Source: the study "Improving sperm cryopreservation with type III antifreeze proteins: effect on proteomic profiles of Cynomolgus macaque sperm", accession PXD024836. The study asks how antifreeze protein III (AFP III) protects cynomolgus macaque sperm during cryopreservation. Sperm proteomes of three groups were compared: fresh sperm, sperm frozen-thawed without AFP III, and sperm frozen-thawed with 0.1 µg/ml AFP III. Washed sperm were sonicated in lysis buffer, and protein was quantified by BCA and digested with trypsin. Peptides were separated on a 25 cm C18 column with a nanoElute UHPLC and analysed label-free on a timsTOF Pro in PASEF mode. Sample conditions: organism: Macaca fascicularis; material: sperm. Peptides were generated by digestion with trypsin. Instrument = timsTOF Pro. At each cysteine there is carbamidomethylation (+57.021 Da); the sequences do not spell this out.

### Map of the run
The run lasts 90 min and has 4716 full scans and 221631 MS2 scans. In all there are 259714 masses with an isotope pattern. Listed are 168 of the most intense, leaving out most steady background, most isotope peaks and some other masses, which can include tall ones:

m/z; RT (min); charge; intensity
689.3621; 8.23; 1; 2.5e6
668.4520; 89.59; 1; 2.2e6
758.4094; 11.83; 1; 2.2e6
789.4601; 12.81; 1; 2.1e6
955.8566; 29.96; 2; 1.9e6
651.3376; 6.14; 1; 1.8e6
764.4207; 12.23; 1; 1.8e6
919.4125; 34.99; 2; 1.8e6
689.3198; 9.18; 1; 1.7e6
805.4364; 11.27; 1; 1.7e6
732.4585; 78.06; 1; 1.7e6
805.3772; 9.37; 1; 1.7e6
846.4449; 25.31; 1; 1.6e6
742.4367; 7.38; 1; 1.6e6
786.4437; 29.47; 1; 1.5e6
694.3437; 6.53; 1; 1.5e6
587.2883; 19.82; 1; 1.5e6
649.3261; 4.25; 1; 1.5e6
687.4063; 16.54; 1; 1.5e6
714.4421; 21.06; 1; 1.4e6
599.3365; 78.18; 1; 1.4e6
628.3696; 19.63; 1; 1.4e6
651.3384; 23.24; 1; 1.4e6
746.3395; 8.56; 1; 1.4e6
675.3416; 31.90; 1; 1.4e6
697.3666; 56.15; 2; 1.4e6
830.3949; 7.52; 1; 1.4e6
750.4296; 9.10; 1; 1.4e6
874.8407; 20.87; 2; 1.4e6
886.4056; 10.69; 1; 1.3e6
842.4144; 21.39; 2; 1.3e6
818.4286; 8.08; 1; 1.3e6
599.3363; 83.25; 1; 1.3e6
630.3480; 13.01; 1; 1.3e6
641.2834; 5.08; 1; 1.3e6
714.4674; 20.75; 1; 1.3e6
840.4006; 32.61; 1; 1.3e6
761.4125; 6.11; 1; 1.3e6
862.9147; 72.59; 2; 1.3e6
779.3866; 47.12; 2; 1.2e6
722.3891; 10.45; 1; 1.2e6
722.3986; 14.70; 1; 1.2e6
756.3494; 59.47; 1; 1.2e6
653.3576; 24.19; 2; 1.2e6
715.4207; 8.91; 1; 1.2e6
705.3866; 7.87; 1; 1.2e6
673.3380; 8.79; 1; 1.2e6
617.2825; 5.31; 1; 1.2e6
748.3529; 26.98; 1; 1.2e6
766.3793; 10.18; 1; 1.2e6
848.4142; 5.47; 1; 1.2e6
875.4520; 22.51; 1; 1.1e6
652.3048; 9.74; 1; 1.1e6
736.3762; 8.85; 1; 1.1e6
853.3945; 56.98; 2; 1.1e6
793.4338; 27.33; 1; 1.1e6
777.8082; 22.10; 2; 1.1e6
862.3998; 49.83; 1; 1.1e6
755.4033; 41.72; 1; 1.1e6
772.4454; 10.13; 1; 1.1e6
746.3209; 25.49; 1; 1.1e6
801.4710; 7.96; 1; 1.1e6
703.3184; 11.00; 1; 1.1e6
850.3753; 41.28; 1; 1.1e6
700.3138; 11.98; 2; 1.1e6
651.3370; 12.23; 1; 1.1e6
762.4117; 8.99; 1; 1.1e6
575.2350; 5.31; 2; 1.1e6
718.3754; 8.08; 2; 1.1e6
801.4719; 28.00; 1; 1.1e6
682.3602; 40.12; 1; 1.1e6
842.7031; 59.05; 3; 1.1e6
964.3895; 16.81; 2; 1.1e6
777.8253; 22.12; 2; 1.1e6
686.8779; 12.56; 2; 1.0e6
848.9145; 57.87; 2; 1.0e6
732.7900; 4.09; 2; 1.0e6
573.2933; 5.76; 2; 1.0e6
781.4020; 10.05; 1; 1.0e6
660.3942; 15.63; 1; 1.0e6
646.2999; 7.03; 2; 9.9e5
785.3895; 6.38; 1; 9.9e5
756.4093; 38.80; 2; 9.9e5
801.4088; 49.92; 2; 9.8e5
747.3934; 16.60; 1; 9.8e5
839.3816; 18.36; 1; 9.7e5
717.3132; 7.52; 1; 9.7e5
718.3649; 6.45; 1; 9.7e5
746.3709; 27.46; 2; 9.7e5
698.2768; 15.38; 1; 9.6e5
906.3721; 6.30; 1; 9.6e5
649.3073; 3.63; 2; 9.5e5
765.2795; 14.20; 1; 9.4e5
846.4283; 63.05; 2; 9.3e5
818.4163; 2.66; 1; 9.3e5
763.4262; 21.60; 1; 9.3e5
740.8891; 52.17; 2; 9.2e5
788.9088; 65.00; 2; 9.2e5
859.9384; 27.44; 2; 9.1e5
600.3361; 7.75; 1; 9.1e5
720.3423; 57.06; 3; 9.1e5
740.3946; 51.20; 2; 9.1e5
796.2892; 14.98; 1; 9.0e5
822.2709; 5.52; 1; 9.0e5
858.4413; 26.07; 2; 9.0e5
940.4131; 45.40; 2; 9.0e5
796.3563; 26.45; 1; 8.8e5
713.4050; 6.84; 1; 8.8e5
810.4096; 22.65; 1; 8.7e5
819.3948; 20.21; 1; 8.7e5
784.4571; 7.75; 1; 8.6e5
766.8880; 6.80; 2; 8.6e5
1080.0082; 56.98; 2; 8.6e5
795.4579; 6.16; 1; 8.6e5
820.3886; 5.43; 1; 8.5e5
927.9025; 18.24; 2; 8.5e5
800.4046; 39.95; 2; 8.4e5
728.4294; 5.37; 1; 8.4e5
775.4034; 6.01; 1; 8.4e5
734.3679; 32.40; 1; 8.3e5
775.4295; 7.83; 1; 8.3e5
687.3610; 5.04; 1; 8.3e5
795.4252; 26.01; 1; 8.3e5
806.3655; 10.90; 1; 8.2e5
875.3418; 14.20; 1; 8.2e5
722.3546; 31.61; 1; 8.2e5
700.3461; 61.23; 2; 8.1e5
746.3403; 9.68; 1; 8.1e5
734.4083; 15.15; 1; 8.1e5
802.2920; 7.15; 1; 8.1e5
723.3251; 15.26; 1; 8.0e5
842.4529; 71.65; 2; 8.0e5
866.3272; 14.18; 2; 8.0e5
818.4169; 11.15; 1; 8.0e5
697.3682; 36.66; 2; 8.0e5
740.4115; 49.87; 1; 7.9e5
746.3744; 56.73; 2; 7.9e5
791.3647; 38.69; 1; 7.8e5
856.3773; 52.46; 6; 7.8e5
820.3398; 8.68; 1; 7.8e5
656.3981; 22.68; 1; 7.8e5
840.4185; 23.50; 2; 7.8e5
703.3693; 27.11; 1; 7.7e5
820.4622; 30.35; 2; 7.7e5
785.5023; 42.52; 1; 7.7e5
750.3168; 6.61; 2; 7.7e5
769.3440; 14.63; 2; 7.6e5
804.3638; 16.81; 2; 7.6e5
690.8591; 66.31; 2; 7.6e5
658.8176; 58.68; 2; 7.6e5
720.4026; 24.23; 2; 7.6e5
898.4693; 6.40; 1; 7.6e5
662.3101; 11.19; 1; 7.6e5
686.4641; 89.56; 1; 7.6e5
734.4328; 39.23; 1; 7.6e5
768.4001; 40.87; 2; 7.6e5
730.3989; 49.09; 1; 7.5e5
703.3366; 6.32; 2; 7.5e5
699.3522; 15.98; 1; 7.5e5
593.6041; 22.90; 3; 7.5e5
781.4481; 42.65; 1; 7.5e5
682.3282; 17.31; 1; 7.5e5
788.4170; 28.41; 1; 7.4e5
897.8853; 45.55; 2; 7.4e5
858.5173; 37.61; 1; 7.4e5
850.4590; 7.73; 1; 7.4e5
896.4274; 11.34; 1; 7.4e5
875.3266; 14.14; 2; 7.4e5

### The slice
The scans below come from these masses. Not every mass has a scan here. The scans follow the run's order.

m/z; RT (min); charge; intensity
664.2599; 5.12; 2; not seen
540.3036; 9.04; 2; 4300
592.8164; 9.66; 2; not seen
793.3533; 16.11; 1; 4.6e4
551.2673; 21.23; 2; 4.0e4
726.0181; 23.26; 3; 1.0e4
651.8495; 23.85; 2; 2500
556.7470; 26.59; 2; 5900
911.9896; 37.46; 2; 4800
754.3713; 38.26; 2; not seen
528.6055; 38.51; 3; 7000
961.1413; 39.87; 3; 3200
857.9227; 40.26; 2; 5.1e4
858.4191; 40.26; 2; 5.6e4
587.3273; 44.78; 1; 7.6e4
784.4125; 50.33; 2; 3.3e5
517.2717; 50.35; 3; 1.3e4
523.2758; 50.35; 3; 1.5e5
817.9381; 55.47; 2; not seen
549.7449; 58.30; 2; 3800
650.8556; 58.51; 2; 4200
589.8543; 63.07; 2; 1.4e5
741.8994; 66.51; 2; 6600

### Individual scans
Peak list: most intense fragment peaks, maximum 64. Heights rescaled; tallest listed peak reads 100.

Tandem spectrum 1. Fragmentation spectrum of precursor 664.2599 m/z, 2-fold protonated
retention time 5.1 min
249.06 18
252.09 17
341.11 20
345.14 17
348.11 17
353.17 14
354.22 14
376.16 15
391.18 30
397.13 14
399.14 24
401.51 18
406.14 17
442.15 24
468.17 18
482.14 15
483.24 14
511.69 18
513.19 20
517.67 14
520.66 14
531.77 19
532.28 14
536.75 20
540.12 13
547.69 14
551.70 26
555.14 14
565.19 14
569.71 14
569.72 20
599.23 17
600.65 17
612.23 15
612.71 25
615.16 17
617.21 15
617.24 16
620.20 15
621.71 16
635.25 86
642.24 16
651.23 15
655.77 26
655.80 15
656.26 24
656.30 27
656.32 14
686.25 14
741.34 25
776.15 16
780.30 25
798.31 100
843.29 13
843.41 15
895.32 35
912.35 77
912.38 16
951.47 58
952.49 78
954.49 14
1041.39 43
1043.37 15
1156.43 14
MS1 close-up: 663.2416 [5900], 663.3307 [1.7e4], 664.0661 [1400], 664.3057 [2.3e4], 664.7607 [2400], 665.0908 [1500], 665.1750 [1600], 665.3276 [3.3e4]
Peak labels: [(345.14, "internal TNE"), (391.18, "y3"), (399.14, "b4-NH3"), (513.19, "b5-NH3"), (569.71, "y9-NH3^2"), (635.25, "y5"), (780.30, "y6-H2O"), (798.31, "y6"), (895.32, "y7-NH3"), (912.35, "y7"), (1041.39, "y8")]
Shortlist:
1. ATNENYEDDEK (99%)

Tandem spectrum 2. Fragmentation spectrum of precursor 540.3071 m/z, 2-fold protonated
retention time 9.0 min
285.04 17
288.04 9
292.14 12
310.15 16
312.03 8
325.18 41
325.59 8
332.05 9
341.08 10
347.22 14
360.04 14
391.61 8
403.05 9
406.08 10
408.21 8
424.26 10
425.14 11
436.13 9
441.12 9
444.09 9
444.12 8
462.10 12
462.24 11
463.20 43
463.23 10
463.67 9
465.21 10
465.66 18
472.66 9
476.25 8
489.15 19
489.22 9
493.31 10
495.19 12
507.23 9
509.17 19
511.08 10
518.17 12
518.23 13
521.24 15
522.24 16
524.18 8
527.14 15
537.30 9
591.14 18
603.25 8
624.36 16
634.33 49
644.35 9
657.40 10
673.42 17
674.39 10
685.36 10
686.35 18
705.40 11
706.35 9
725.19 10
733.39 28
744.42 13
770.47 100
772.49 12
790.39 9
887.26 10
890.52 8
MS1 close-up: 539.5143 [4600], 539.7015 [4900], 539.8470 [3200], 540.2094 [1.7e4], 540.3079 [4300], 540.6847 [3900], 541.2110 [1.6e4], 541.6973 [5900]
Peak labels: [(292.14, "b3-H2O"), (310.15, "b3"), (325.18, "internal PNL"), (347.22, "y3"), (462.24, "internal HPNL"), (521.24, "b5"), (624.36, "internal PNLVLS"), (634.33, "b6"), (673.42, "y6"), (733.39, "b7"), (770.47, "y7")]
Shortlist:
1. TAHPNLVLSK (99%)

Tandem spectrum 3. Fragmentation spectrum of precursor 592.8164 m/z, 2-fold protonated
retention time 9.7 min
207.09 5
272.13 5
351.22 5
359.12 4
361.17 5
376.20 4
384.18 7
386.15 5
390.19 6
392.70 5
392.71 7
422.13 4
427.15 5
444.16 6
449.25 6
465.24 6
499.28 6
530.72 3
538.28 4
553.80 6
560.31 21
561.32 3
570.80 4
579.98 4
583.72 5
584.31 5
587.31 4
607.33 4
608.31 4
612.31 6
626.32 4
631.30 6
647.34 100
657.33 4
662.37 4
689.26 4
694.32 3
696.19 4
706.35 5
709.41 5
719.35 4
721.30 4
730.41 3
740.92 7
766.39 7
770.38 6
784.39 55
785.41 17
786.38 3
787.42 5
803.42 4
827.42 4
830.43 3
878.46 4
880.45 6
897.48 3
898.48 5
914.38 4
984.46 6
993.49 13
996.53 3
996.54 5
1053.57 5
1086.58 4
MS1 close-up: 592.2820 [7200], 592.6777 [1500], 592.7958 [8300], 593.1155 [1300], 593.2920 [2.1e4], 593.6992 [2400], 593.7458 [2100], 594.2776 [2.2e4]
Peak labels: [(272.13, "y2-NH3"), (384.18, "y7-NH3^2"), (392.70, "y7^2"), (449.25, "y8^2"), (538.28, "b5"), (560.31, "y5"), (584.31, "prec-NH3^2"), (647.34, "y6"), (766.39, "y7-H2O"), (784.39, "y7"), (878.46, "b9-H2O"), (880.45, "y8-NH3"), (897.48, "y8"), (993.49, "b10-NH3"), (996.54, "y9")]
Shortlist:
1. TSVLHSLASNR (99%)

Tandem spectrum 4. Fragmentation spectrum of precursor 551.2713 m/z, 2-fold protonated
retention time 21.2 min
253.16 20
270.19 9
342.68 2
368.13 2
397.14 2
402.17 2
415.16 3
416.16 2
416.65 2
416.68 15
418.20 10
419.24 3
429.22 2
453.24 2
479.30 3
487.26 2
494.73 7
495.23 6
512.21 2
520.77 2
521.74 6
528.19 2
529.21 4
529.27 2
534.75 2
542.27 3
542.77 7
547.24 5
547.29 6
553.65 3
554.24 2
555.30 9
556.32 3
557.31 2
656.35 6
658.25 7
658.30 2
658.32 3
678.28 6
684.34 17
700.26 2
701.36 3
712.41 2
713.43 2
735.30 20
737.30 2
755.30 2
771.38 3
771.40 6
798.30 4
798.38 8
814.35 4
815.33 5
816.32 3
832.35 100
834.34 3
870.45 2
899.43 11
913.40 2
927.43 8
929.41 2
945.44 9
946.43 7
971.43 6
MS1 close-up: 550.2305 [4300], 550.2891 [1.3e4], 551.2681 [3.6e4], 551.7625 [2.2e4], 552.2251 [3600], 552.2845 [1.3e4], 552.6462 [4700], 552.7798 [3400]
Peak labels: [(253.16, "b2-NH3"), (270.19, "b2"), (415.16, "internal PGME"), (416.68, "y7^2"), (418.20, "y3"), (494.73, "y8^2"), (529.21, "internal PGMEN"), (542.27, "prec-H2O^2"), (542.77, "prec-NH3^2"), (547.24, "y4"), (555.30, "b5"), (656.35, "a6"), (658.25, "internal PGMENE"), (678.28, "y5"), (684.34, "b6"), (735.30, "y6"), (798.38, "b7"), (814.35, "y7-H2O"), (815.33, "y7-NH3"), (832.35, "y7"), (899.43, "a8"), (927.43, "b8"), (971.43, "y8-NH3")]
Shortlist:
1. IRPGMENER (99%)

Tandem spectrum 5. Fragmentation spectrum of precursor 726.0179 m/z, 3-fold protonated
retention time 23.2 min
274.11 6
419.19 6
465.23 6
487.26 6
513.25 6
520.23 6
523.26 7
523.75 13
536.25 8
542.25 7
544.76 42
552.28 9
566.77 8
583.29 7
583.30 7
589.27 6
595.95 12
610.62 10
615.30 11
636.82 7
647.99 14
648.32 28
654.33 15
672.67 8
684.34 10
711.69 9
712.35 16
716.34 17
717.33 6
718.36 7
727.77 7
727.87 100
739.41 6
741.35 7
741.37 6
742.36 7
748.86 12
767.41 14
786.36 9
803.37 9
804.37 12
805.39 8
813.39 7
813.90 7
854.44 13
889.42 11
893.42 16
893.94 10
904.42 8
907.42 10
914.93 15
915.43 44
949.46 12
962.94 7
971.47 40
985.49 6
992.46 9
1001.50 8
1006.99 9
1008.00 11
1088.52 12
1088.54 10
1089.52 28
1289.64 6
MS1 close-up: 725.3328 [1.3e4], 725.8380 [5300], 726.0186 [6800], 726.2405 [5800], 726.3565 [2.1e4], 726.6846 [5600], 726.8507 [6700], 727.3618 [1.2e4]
Peak labels: [(536.25, "b10-NH3^2"), (544.76, "y9^2"), (552.28, "b5"), (615.30, "y4"), (636.82, "b12^2"), (716.34, "y5"), (748.86, "y13^2"), (803.37, "y6"), (804.37, "y14-NH3^2"), (904.42, "y7"), (914.93, "y16^2"), (971.47, "y17^2"), (1001.50, "b9"), (1006.99, "y18^2"), (1088.52, "y9"), (1088.54, "b10")]
Shortlist:
1. YALGFQHALSPSTSTCK(carb)HK (75%)
2. YALGFQHALSPSTSTCKHK(carb) (15%)

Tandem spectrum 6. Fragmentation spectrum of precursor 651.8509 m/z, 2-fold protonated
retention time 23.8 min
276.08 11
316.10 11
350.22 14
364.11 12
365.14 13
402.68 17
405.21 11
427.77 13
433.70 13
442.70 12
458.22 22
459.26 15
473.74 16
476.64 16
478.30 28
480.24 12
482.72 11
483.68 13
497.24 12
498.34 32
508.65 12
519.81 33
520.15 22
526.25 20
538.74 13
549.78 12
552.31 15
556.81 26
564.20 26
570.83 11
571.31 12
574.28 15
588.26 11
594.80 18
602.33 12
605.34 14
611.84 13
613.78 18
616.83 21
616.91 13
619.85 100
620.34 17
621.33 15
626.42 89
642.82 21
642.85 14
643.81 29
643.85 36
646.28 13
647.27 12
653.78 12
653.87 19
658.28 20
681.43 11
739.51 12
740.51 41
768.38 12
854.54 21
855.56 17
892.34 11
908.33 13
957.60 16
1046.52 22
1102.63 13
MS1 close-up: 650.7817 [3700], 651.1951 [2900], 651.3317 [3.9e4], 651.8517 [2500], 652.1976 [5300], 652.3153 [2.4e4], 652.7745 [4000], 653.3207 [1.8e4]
Peak labels: [(427.77, "y7^2"), (442.70, "b8-H2O^2"), (478.30, "y8^2"), (498.34, "y4"), (564.20, "b5"), (619.85, "prec-CH4SO^2"), (626.42, "y5"), (642.85, "prec-H2O^2"), (739.51, "y6"), (854.54, "y7"), (1102.63, "y9")]
Shortlist:
1. AEM(ox)TDIKPILR (99%)

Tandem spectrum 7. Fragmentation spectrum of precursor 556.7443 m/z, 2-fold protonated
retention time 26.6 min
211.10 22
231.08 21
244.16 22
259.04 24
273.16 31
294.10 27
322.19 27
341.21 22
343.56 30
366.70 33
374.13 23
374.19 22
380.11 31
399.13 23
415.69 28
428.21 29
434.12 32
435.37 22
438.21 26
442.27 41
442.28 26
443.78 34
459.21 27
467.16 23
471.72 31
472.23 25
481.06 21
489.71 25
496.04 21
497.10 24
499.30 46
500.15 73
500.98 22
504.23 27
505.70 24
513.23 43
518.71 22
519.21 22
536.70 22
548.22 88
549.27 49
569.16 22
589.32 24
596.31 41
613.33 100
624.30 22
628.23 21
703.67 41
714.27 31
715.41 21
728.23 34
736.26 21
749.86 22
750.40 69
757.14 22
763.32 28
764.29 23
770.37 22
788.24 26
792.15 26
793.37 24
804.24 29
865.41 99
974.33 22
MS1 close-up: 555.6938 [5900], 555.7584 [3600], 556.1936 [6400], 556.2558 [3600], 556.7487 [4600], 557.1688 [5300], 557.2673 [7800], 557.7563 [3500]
Peak labels: [(442.28, "y4"), (499.30, "y5"), (500.15, "b4"), (504.23, "y9-H2O^2"), (513.23, "y9^2"), (548.22, "prec-NH3^2"), (596.31, "y6-NH3"), (613.33, "y6"), (728.23, "b7"), (750.40, "y7"), (865.41, "y8")]
Shortlist:
1. SCDHNGGLPR (99%)

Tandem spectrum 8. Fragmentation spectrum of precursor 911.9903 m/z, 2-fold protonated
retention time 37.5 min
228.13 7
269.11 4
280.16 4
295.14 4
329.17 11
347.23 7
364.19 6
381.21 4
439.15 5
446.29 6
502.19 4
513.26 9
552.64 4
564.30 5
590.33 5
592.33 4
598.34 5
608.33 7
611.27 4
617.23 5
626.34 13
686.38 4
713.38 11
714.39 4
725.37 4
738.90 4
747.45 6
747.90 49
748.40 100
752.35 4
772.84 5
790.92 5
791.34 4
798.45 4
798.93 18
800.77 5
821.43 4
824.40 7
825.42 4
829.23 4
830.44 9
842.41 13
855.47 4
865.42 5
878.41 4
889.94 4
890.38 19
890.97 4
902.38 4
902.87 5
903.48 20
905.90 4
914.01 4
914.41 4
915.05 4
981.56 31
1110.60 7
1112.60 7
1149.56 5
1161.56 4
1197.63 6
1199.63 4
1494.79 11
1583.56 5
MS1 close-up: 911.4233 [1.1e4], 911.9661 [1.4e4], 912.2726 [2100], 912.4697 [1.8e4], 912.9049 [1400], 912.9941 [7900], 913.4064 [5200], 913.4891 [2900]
Peak labels: [(228.13, "b3"), (329.17, "b4"), (347.23, "y3"), (446.29, "y4"), (513.26, "b6"), (608.33, "b7-H2O"), (626.34, "b7"), (713.38, "b8"), (738.90, "y14-H2O^2"), (747.45, "y7"), (747.90, "y14^2"), (824.40, "b9-H2O"), (842.41, "b9"), (903.48, "prec-NH3^2"), (981.56, "y9"), (1110.60, "y10"), (1197.63, "y11"), (1494.79, "y14")]
Shortlist:
1. GGLTPSLSEPHSTLVTVK (99%)

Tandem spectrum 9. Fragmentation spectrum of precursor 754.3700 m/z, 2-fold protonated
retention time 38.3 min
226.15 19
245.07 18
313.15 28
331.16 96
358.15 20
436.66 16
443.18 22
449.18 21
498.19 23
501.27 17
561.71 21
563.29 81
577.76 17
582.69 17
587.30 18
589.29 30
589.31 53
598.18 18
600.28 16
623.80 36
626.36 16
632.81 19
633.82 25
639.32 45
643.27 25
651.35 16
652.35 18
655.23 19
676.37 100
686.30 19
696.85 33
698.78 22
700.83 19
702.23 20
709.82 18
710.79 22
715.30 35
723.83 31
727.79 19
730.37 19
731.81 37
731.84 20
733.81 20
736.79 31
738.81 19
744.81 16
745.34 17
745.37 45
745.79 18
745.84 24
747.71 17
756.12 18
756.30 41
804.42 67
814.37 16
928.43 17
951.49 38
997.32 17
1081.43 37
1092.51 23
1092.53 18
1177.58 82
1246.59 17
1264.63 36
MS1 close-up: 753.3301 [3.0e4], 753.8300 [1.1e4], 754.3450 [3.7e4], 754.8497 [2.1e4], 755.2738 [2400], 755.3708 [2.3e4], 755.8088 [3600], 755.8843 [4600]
Peak labels: [(313.15, "b3-H2O"), (331.16, "b3"), (563.29, "y5"), (589.31, "y10^2"), (623.80, "y11-H2O^2"), (632.81, "y11^2"), (676.37, "y6"), (686.30, "b6-H2O"), (696.85, "y12^2"), (745.37, "prec-H2O^2"), (804.42, "y7"), (814.37, "b7-H2O"), (928.43, "b8-NH3"), (951.49, "y8"), (1092.53, "b9"), (1177.58, "y10"), (1246.59, "y11-H2O"), (1264.63, "y11")]
Shortlist:
1. DKSPEFQLFGSPR (99%)

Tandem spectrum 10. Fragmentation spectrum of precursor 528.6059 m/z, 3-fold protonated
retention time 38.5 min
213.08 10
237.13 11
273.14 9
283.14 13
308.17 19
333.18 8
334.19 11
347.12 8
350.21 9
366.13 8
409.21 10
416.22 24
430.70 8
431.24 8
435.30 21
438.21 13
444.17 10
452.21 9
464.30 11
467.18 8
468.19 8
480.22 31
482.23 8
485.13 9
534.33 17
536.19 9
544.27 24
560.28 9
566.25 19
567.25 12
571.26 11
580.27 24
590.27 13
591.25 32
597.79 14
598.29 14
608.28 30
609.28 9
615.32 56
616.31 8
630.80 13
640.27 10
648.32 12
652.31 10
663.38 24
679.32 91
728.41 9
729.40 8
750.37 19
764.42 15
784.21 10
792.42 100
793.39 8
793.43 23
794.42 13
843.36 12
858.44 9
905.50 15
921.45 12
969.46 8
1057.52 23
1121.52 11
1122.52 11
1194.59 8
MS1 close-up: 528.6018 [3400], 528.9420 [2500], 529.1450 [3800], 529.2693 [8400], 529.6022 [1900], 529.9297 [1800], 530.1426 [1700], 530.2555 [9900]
Peak labels: [(308.17, "internal VHA"), (333.18, "y2"), (416.22, "y3-CH4SO"), (467.18, "internal HAEE"), (480.22, "y3"), (534.33, "b5"), (590.27, "y4-H2O"), (591.25, "y4-NH3"), (608.28, "y4"), (615.32, "y5-CH4SO"), (663.38, "b6"), (679.32, "y5"), (764.42, "a7"), (792.42, "b7"), (905.50, "b8"), (921.45, "y7"), (1057.52, "y9-CH4SO"), (1121.52, "y9"), (1122.52, "y9 iso1")]
Shortlist:
1. LIVHAEELAQM(ox)WK (99%)

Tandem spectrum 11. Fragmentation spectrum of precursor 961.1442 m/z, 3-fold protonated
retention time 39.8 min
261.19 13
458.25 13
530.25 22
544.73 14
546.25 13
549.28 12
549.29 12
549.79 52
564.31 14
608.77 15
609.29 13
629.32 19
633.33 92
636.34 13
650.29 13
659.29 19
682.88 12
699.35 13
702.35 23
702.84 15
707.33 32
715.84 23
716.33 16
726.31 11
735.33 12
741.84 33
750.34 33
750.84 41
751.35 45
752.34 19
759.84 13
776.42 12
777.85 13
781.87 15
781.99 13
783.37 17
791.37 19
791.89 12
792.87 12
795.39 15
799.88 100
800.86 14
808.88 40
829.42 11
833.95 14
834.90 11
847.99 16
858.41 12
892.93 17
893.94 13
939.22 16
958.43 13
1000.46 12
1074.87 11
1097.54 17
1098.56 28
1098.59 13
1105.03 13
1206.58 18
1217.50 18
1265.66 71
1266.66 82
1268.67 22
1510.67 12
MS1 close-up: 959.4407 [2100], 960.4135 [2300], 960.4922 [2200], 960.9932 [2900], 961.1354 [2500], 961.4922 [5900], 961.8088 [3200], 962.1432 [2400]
Peak labels: [(530.25, "b5"), (549.29, "y10^2"), (564.31, "internal PAPAVQ"), (608.77, "b13^2"), (609.29, "b6-H2O"), (633.33, "y12^2"), (650.29, "b14-H2O^2"), (659.29, "b14^2"), (682.88, "y13^2"), (702.35, "y6"), (707.33, "b15-NH3^2"), (715.84, "b15^2"), (750.34, "b16-H2O^2"), (750.84, "b16-NH3^2"), (751.35, "b16-NH3^2 iso1"), (799.88, "b17-H2O^2"), (808.88, "b17^2"), (892.93, "b19^2"), (1265.66, "y12"), (1266.66, "y12 iso1")]
Shortlist:
1. QKGDTPASSTAGDTLSVPAPAVQPEESLK (90%)

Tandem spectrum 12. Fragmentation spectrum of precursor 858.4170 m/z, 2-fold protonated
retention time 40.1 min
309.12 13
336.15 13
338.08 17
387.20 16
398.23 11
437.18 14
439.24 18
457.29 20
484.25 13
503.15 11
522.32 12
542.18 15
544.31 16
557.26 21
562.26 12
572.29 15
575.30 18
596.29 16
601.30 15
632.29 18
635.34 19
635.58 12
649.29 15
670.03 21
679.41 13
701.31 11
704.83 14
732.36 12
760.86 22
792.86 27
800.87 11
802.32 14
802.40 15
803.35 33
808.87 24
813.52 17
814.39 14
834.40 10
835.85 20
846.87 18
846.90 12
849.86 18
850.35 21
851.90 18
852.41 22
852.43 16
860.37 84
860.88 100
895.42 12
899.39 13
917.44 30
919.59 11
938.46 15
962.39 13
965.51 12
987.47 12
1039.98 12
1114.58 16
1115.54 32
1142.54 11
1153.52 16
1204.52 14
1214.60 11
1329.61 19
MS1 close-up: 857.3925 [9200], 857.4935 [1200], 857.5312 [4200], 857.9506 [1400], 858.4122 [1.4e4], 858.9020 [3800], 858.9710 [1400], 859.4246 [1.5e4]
Peak labels: [(387.20, "b4"), (557.26, "y5-NH3"), (601.30, "b6"), (803.35, "y7"), (987.47, "y9"), (1115.54, "y10"), (1142.54, "b11"), (1214.60, "y11"), (1329.61, "y12")]
Shortlist:
1. VMGVDVQALNN(deam)QVGDR (60%)
2. VMGVDVQALN(deam)NQVGDR (15%)
3. none of these (25%)

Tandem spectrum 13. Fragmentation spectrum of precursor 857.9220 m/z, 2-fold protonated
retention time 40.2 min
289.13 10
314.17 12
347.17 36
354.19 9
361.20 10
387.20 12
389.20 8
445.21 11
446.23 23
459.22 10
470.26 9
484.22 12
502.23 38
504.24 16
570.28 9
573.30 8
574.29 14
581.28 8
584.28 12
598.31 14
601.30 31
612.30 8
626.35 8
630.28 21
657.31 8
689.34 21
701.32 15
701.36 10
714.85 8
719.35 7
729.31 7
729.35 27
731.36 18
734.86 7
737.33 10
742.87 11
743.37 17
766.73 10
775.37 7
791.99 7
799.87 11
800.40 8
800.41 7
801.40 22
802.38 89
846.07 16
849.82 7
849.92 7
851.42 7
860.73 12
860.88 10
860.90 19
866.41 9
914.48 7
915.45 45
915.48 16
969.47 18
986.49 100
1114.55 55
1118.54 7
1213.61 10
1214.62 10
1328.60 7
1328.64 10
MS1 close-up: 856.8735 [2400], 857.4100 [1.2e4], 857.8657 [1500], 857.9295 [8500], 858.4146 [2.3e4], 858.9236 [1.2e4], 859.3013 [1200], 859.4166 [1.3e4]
Peak labels: [(314.17, "internal VDV"), (347.17, "y3"), (387.20, "b4"), (446.23, "y4"), (484.22, "b5-H2O"), (502.23, "b5"), (573.30, "a6"), (574.29, "y5"), (598.31, "y11-H2O^2"), (601.30, "b6"), (701.36, "a7"), (729.35, "b7"), (742.87, "y14^2"), (743.37, "y14^2 iso1"), (799.87, "y15-NH3^2"), (800.40, "b8"), (802.38, "y7"), (915.45, "y8"), (969.47, "y9-NH3"), (986.49, "y9"), (1114.55, "y10"), (1213.61, "y11"), (1328.64, "y12")]
Shortlist:
1. VMGVDVQALNNQVGDR (99%)

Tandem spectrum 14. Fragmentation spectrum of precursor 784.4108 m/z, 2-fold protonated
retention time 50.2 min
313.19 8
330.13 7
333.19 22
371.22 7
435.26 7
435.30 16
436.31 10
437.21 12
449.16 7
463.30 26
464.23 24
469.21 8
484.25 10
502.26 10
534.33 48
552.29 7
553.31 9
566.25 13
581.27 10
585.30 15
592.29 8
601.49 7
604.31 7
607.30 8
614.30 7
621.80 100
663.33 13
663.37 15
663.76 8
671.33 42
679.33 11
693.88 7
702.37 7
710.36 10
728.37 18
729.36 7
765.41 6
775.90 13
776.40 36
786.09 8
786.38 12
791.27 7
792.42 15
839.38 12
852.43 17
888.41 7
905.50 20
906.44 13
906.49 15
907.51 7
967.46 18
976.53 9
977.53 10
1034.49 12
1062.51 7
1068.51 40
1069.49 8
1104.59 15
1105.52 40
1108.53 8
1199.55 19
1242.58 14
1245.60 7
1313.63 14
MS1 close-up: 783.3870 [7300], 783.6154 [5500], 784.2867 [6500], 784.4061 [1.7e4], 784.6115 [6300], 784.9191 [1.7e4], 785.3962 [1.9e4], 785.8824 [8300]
Against scan 10, the neutral mass is about 15.99 Da lighter. The peaks in common include that scan's b5, b6, b7, b8 and y2. Shifted by that mass: that scan's y3 to 464.23, y4 to 592.29, y5 to 663.33, y9 to 1105.52.
Peak labels: [(313.19, "internal LAQ"), (330.13, "internal AEE"), (333.19, "y2"), (435.30, "a4"), (437.21, "internal VHAE"), (463.30, "b4"), (464.23, "y3"), (534.33, "b5"), (592.29, "y4"), (621.80, "y10^2"), (663.33, "y5"), (663.37, "b6"), (671.33, "y11^2"), (775.90, "prec-NH3^2"), (776.40, "y6"), (792.42, "b7"), (888.41, "y7-NH3"), (905.50, "b8"), (976.53, "b9"), (977.53, "b9 iso1"), (1034.49, "y8"), (1104.59, "b10"), (1105.52, "y9"), (1242.58, "y10")]
Shortlist:
1. LIVHAEELAQMWK (99%)

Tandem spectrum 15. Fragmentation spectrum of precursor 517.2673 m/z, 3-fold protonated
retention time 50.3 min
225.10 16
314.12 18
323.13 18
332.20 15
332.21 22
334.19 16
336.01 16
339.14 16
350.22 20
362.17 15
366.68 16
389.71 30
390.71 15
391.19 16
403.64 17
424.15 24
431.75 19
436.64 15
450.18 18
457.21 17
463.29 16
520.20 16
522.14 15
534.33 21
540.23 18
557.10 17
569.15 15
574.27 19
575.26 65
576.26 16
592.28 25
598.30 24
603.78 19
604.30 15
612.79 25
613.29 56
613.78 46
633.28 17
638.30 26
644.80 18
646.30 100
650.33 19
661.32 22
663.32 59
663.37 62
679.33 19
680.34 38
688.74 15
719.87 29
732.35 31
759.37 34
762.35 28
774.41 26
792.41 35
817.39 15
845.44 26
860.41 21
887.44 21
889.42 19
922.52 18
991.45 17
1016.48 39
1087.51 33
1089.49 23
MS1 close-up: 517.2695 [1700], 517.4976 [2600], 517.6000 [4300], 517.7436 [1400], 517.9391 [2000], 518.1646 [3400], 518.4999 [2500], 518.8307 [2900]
Against scan 14, the neutral mass is about 18.03 Da lighter. Shared peaks include scan 14's b4, b5, b6, y4 and y5. Shifted by that mass, divided by the ion's charge: that scan's y8 to 1016.48, y9 to 1087.51, y10^2 to 612.79.
Peak labels: [(350.22, "internal IVH"), (463.29, "b4"), (534.33, "b5"), (574.27, "y4-H2O"), (575.26, "y4-NH3"), (592.28, "y4"), (603.78, "y10-H2O^2"), (612.79, "y10^2"), (646.30, "y5-NH3"), (663.32, "y5"), (663.37, "b6"), (759.37, "y6-NH3"), (774.41, "b7"), (887.44, "y7"), (1016.48, "y8"), (1087.51, "y9")]
Shortlist:
1. LIVHAEE(-h2o)LAQMWK (85%)
2. none of these (15%)

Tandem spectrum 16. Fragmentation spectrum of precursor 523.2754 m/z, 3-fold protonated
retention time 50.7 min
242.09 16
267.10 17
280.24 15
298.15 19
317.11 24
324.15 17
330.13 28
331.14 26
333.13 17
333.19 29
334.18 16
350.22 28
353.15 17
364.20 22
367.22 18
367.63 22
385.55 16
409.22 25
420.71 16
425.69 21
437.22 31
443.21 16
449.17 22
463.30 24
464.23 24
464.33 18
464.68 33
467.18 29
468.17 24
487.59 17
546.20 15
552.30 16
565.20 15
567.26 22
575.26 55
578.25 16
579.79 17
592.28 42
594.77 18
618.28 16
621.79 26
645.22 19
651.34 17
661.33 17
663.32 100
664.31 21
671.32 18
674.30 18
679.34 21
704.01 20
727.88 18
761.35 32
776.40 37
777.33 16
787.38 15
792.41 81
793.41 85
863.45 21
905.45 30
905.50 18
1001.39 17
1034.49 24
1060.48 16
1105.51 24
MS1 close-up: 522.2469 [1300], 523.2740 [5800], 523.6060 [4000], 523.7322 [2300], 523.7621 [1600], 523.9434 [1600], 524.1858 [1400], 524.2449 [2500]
The same neutral mass as scan 14, at another charge and at about the same time. Recurring here: that scan's y3, y4, y5, y6, y8, y9, y10^2 and y11^2.
Peak labels: [(330.13, "internal AEE"), (331.14, "internal AQM"), (333.19, "y2"), (463.30, "b4"), (464.23, "y3"), (467.18, "internal HAEE"), (575.26, "y4-NH3"), (592.28, "y4"), (621.79, "y10^2"), (663.32, "y5"), (671.32, "y11^2"), (727.88, "y12^2"), (776.40, "y6"), (792.41, "b7"), (905.45, "y7"), (905.50, "b8"), (1034.49, "y8"), (1105.51, "y9")]
Shortlist:
1. LIVHAEELAQMWK (99%)

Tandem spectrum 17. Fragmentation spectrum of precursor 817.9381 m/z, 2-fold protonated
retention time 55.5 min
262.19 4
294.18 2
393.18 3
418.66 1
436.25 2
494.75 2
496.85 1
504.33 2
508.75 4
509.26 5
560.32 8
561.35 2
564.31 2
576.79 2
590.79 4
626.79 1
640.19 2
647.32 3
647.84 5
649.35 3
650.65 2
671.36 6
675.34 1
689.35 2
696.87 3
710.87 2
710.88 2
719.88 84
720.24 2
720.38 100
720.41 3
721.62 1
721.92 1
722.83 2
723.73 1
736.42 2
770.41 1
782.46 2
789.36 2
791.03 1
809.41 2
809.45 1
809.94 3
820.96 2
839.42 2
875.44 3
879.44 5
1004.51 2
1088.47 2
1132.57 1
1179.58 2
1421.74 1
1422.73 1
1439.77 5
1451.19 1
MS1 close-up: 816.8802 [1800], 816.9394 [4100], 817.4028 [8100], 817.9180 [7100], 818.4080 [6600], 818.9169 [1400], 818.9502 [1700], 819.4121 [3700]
Peak labels: [(294.18, "b3"), (436.25, "internal PPLQ"), (560.32, "y4"), (671.36, "y11^2"), (675.34, "y5"), (710.88, "y12-H2O^2"), (719.88, "y12^2"), (720.38, "y12^2 iso1"), (770.41, "y6-H2O"), (875.44, "y7"), (1421.74, "y12-NH3"), (1422.73, "y12-NH3 iso1")]
Shortlist:
1. PVPPLQQSLDHYLK (65%)
2. none of these (35%)

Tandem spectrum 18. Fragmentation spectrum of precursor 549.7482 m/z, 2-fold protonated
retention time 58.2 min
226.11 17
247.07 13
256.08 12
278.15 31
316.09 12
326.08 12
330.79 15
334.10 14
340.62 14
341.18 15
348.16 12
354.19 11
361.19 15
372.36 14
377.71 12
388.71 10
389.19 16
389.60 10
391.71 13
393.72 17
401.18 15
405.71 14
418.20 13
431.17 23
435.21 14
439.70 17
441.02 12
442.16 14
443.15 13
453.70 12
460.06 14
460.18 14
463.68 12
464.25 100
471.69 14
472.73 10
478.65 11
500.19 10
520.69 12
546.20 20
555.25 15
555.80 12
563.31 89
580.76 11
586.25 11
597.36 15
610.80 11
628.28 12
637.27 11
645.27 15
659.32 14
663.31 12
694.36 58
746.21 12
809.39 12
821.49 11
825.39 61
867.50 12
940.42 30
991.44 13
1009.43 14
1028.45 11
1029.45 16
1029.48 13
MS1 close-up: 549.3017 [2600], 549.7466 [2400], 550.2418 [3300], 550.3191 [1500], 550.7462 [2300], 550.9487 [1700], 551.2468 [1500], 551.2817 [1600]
Peak labels: [(278.15, "y2"), (316.09, "internal SDM-H2O"), (334.10, "internal SDM"), (464.25, "y4"), (563.31, "y5"), (694.36, "y6"), (825.39, "y7"), (940.42, "y8"), (1009.43, "y9-H2O")]
Shortlist:
1. ASDMMVSVMK (99%)

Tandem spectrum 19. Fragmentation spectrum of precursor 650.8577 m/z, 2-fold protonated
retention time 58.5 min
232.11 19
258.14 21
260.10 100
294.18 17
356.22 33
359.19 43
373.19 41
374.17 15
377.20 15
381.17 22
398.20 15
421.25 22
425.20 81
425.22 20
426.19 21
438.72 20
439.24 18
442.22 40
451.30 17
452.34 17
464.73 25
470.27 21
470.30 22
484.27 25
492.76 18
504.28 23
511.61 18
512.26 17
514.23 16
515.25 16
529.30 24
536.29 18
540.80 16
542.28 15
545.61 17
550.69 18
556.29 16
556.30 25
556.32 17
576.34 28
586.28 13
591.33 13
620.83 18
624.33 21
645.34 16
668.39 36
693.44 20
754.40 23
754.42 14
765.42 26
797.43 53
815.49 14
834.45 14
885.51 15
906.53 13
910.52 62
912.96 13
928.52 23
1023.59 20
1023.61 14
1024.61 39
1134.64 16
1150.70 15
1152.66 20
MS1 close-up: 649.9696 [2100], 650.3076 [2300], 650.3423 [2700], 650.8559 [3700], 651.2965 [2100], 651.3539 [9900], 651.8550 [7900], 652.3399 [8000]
Peak labels: no ion series assigned
Shortlist: not identified

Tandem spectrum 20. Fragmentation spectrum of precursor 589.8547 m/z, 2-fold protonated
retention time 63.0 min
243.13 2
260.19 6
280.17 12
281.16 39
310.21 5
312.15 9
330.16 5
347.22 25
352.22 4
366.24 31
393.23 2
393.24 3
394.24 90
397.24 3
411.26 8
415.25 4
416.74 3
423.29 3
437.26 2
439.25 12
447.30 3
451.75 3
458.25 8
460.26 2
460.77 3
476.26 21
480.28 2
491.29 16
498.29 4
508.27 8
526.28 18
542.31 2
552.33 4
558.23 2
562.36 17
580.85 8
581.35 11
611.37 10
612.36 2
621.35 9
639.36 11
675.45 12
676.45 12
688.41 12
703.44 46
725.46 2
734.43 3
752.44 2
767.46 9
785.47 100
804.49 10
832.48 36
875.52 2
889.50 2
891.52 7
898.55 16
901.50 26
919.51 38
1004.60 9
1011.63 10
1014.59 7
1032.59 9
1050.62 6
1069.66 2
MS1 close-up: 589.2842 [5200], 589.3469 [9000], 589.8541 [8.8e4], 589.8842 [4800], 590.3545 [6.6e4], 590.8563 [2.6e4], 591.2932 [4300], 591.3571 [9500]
Peak labels: no ion series assigned
Shortlist: no reliable match

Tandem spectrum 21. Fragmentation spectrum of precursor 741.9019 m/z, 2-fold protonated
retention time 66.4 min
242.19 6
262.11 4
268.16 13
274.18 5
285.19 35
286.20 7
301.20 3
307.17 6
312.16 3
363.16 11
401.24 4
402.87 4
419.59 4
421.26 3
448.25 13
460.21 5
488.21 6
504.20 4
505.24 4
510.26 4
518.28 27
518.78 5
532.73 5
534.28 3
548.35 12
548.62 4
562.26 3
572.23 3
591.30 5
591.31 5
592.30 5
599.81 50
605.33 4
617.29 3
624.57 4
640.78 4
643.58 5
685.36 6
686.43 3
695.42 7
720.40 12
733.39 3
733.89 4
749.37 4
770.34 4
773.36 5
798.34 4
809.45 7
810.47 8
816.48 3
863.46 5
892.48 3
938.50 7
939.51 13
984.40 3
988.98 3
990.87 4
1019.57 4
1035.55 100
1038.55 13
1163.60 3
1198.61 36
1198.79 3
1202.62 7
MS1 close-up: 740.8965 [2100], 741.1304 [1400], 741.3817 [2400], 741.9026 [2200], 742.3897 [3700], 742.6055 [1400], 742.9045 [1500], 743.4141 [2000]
Peak labels: [(262.11, "internal NF"), (268.16, "b2-NH3"), (285.19, "b2"), (448.25, "b3"), (504.20, "internal YPEN"), (518.28, "y8^2"), (548.35, "y4"), (591.30, "y9-NH3^2"), (599.81, "y9^2"), (685.36, "y10^2"), (695.42, "y5"), (733.39, "prec-NH3^2"), (733.89, "prec-NH3^2 iso1"), (809.45, "y6"), (938.50, "y7"), (1035.55, "y8"), (1198.61, "y9")]
Shortlist:
1. IK(carb)YPENFFLLR (90%)

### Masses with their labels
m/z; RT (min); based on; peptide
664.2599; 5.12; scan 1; ATNENYEDDEK
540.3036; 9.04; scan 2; TAHPNLVLSK
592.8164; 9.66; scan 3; TSVLHSLASNR
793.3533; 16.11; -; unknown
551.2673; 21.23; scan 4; IRPGMENER
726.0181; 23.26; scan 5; YALGFQHALSPSTSTCK(carb)HK (site uncertain)
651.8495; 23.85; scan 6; AEM(ox)TDIKPILR
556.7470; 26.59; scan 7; SCDHNGGLPR
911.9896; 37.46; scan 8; GGLTPSLSEPHSTLVTVK
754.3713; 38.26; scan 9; DKSPEFQLFGSPR
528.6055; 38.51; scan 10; LIVHAEELAQM(ox)WK
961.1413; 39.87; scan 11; QKGDTPASSTAGDTLSVPAPAVQPEESLK
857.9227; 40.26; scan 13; VMGVDVQALNNQVGDR
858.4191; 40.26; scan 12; VMGVDVQALNN(deam)QVGDR (uncertain)
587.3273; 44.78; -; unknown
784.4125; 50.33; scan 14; LIVHAEELAQMWK
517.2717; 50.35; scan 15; LIVHAEE(-h2o)LAQMWK
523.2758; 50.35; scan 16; LIVHAEELAQMWK
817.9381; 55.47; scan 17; PVPPLQQSLDHYLK (uncertain)
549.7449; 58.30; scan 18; ASDMMVSVMK
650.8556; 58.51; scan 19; unknown
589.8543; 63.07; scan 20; unknown
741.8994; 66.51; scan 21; IK(carb)YPENFFLLR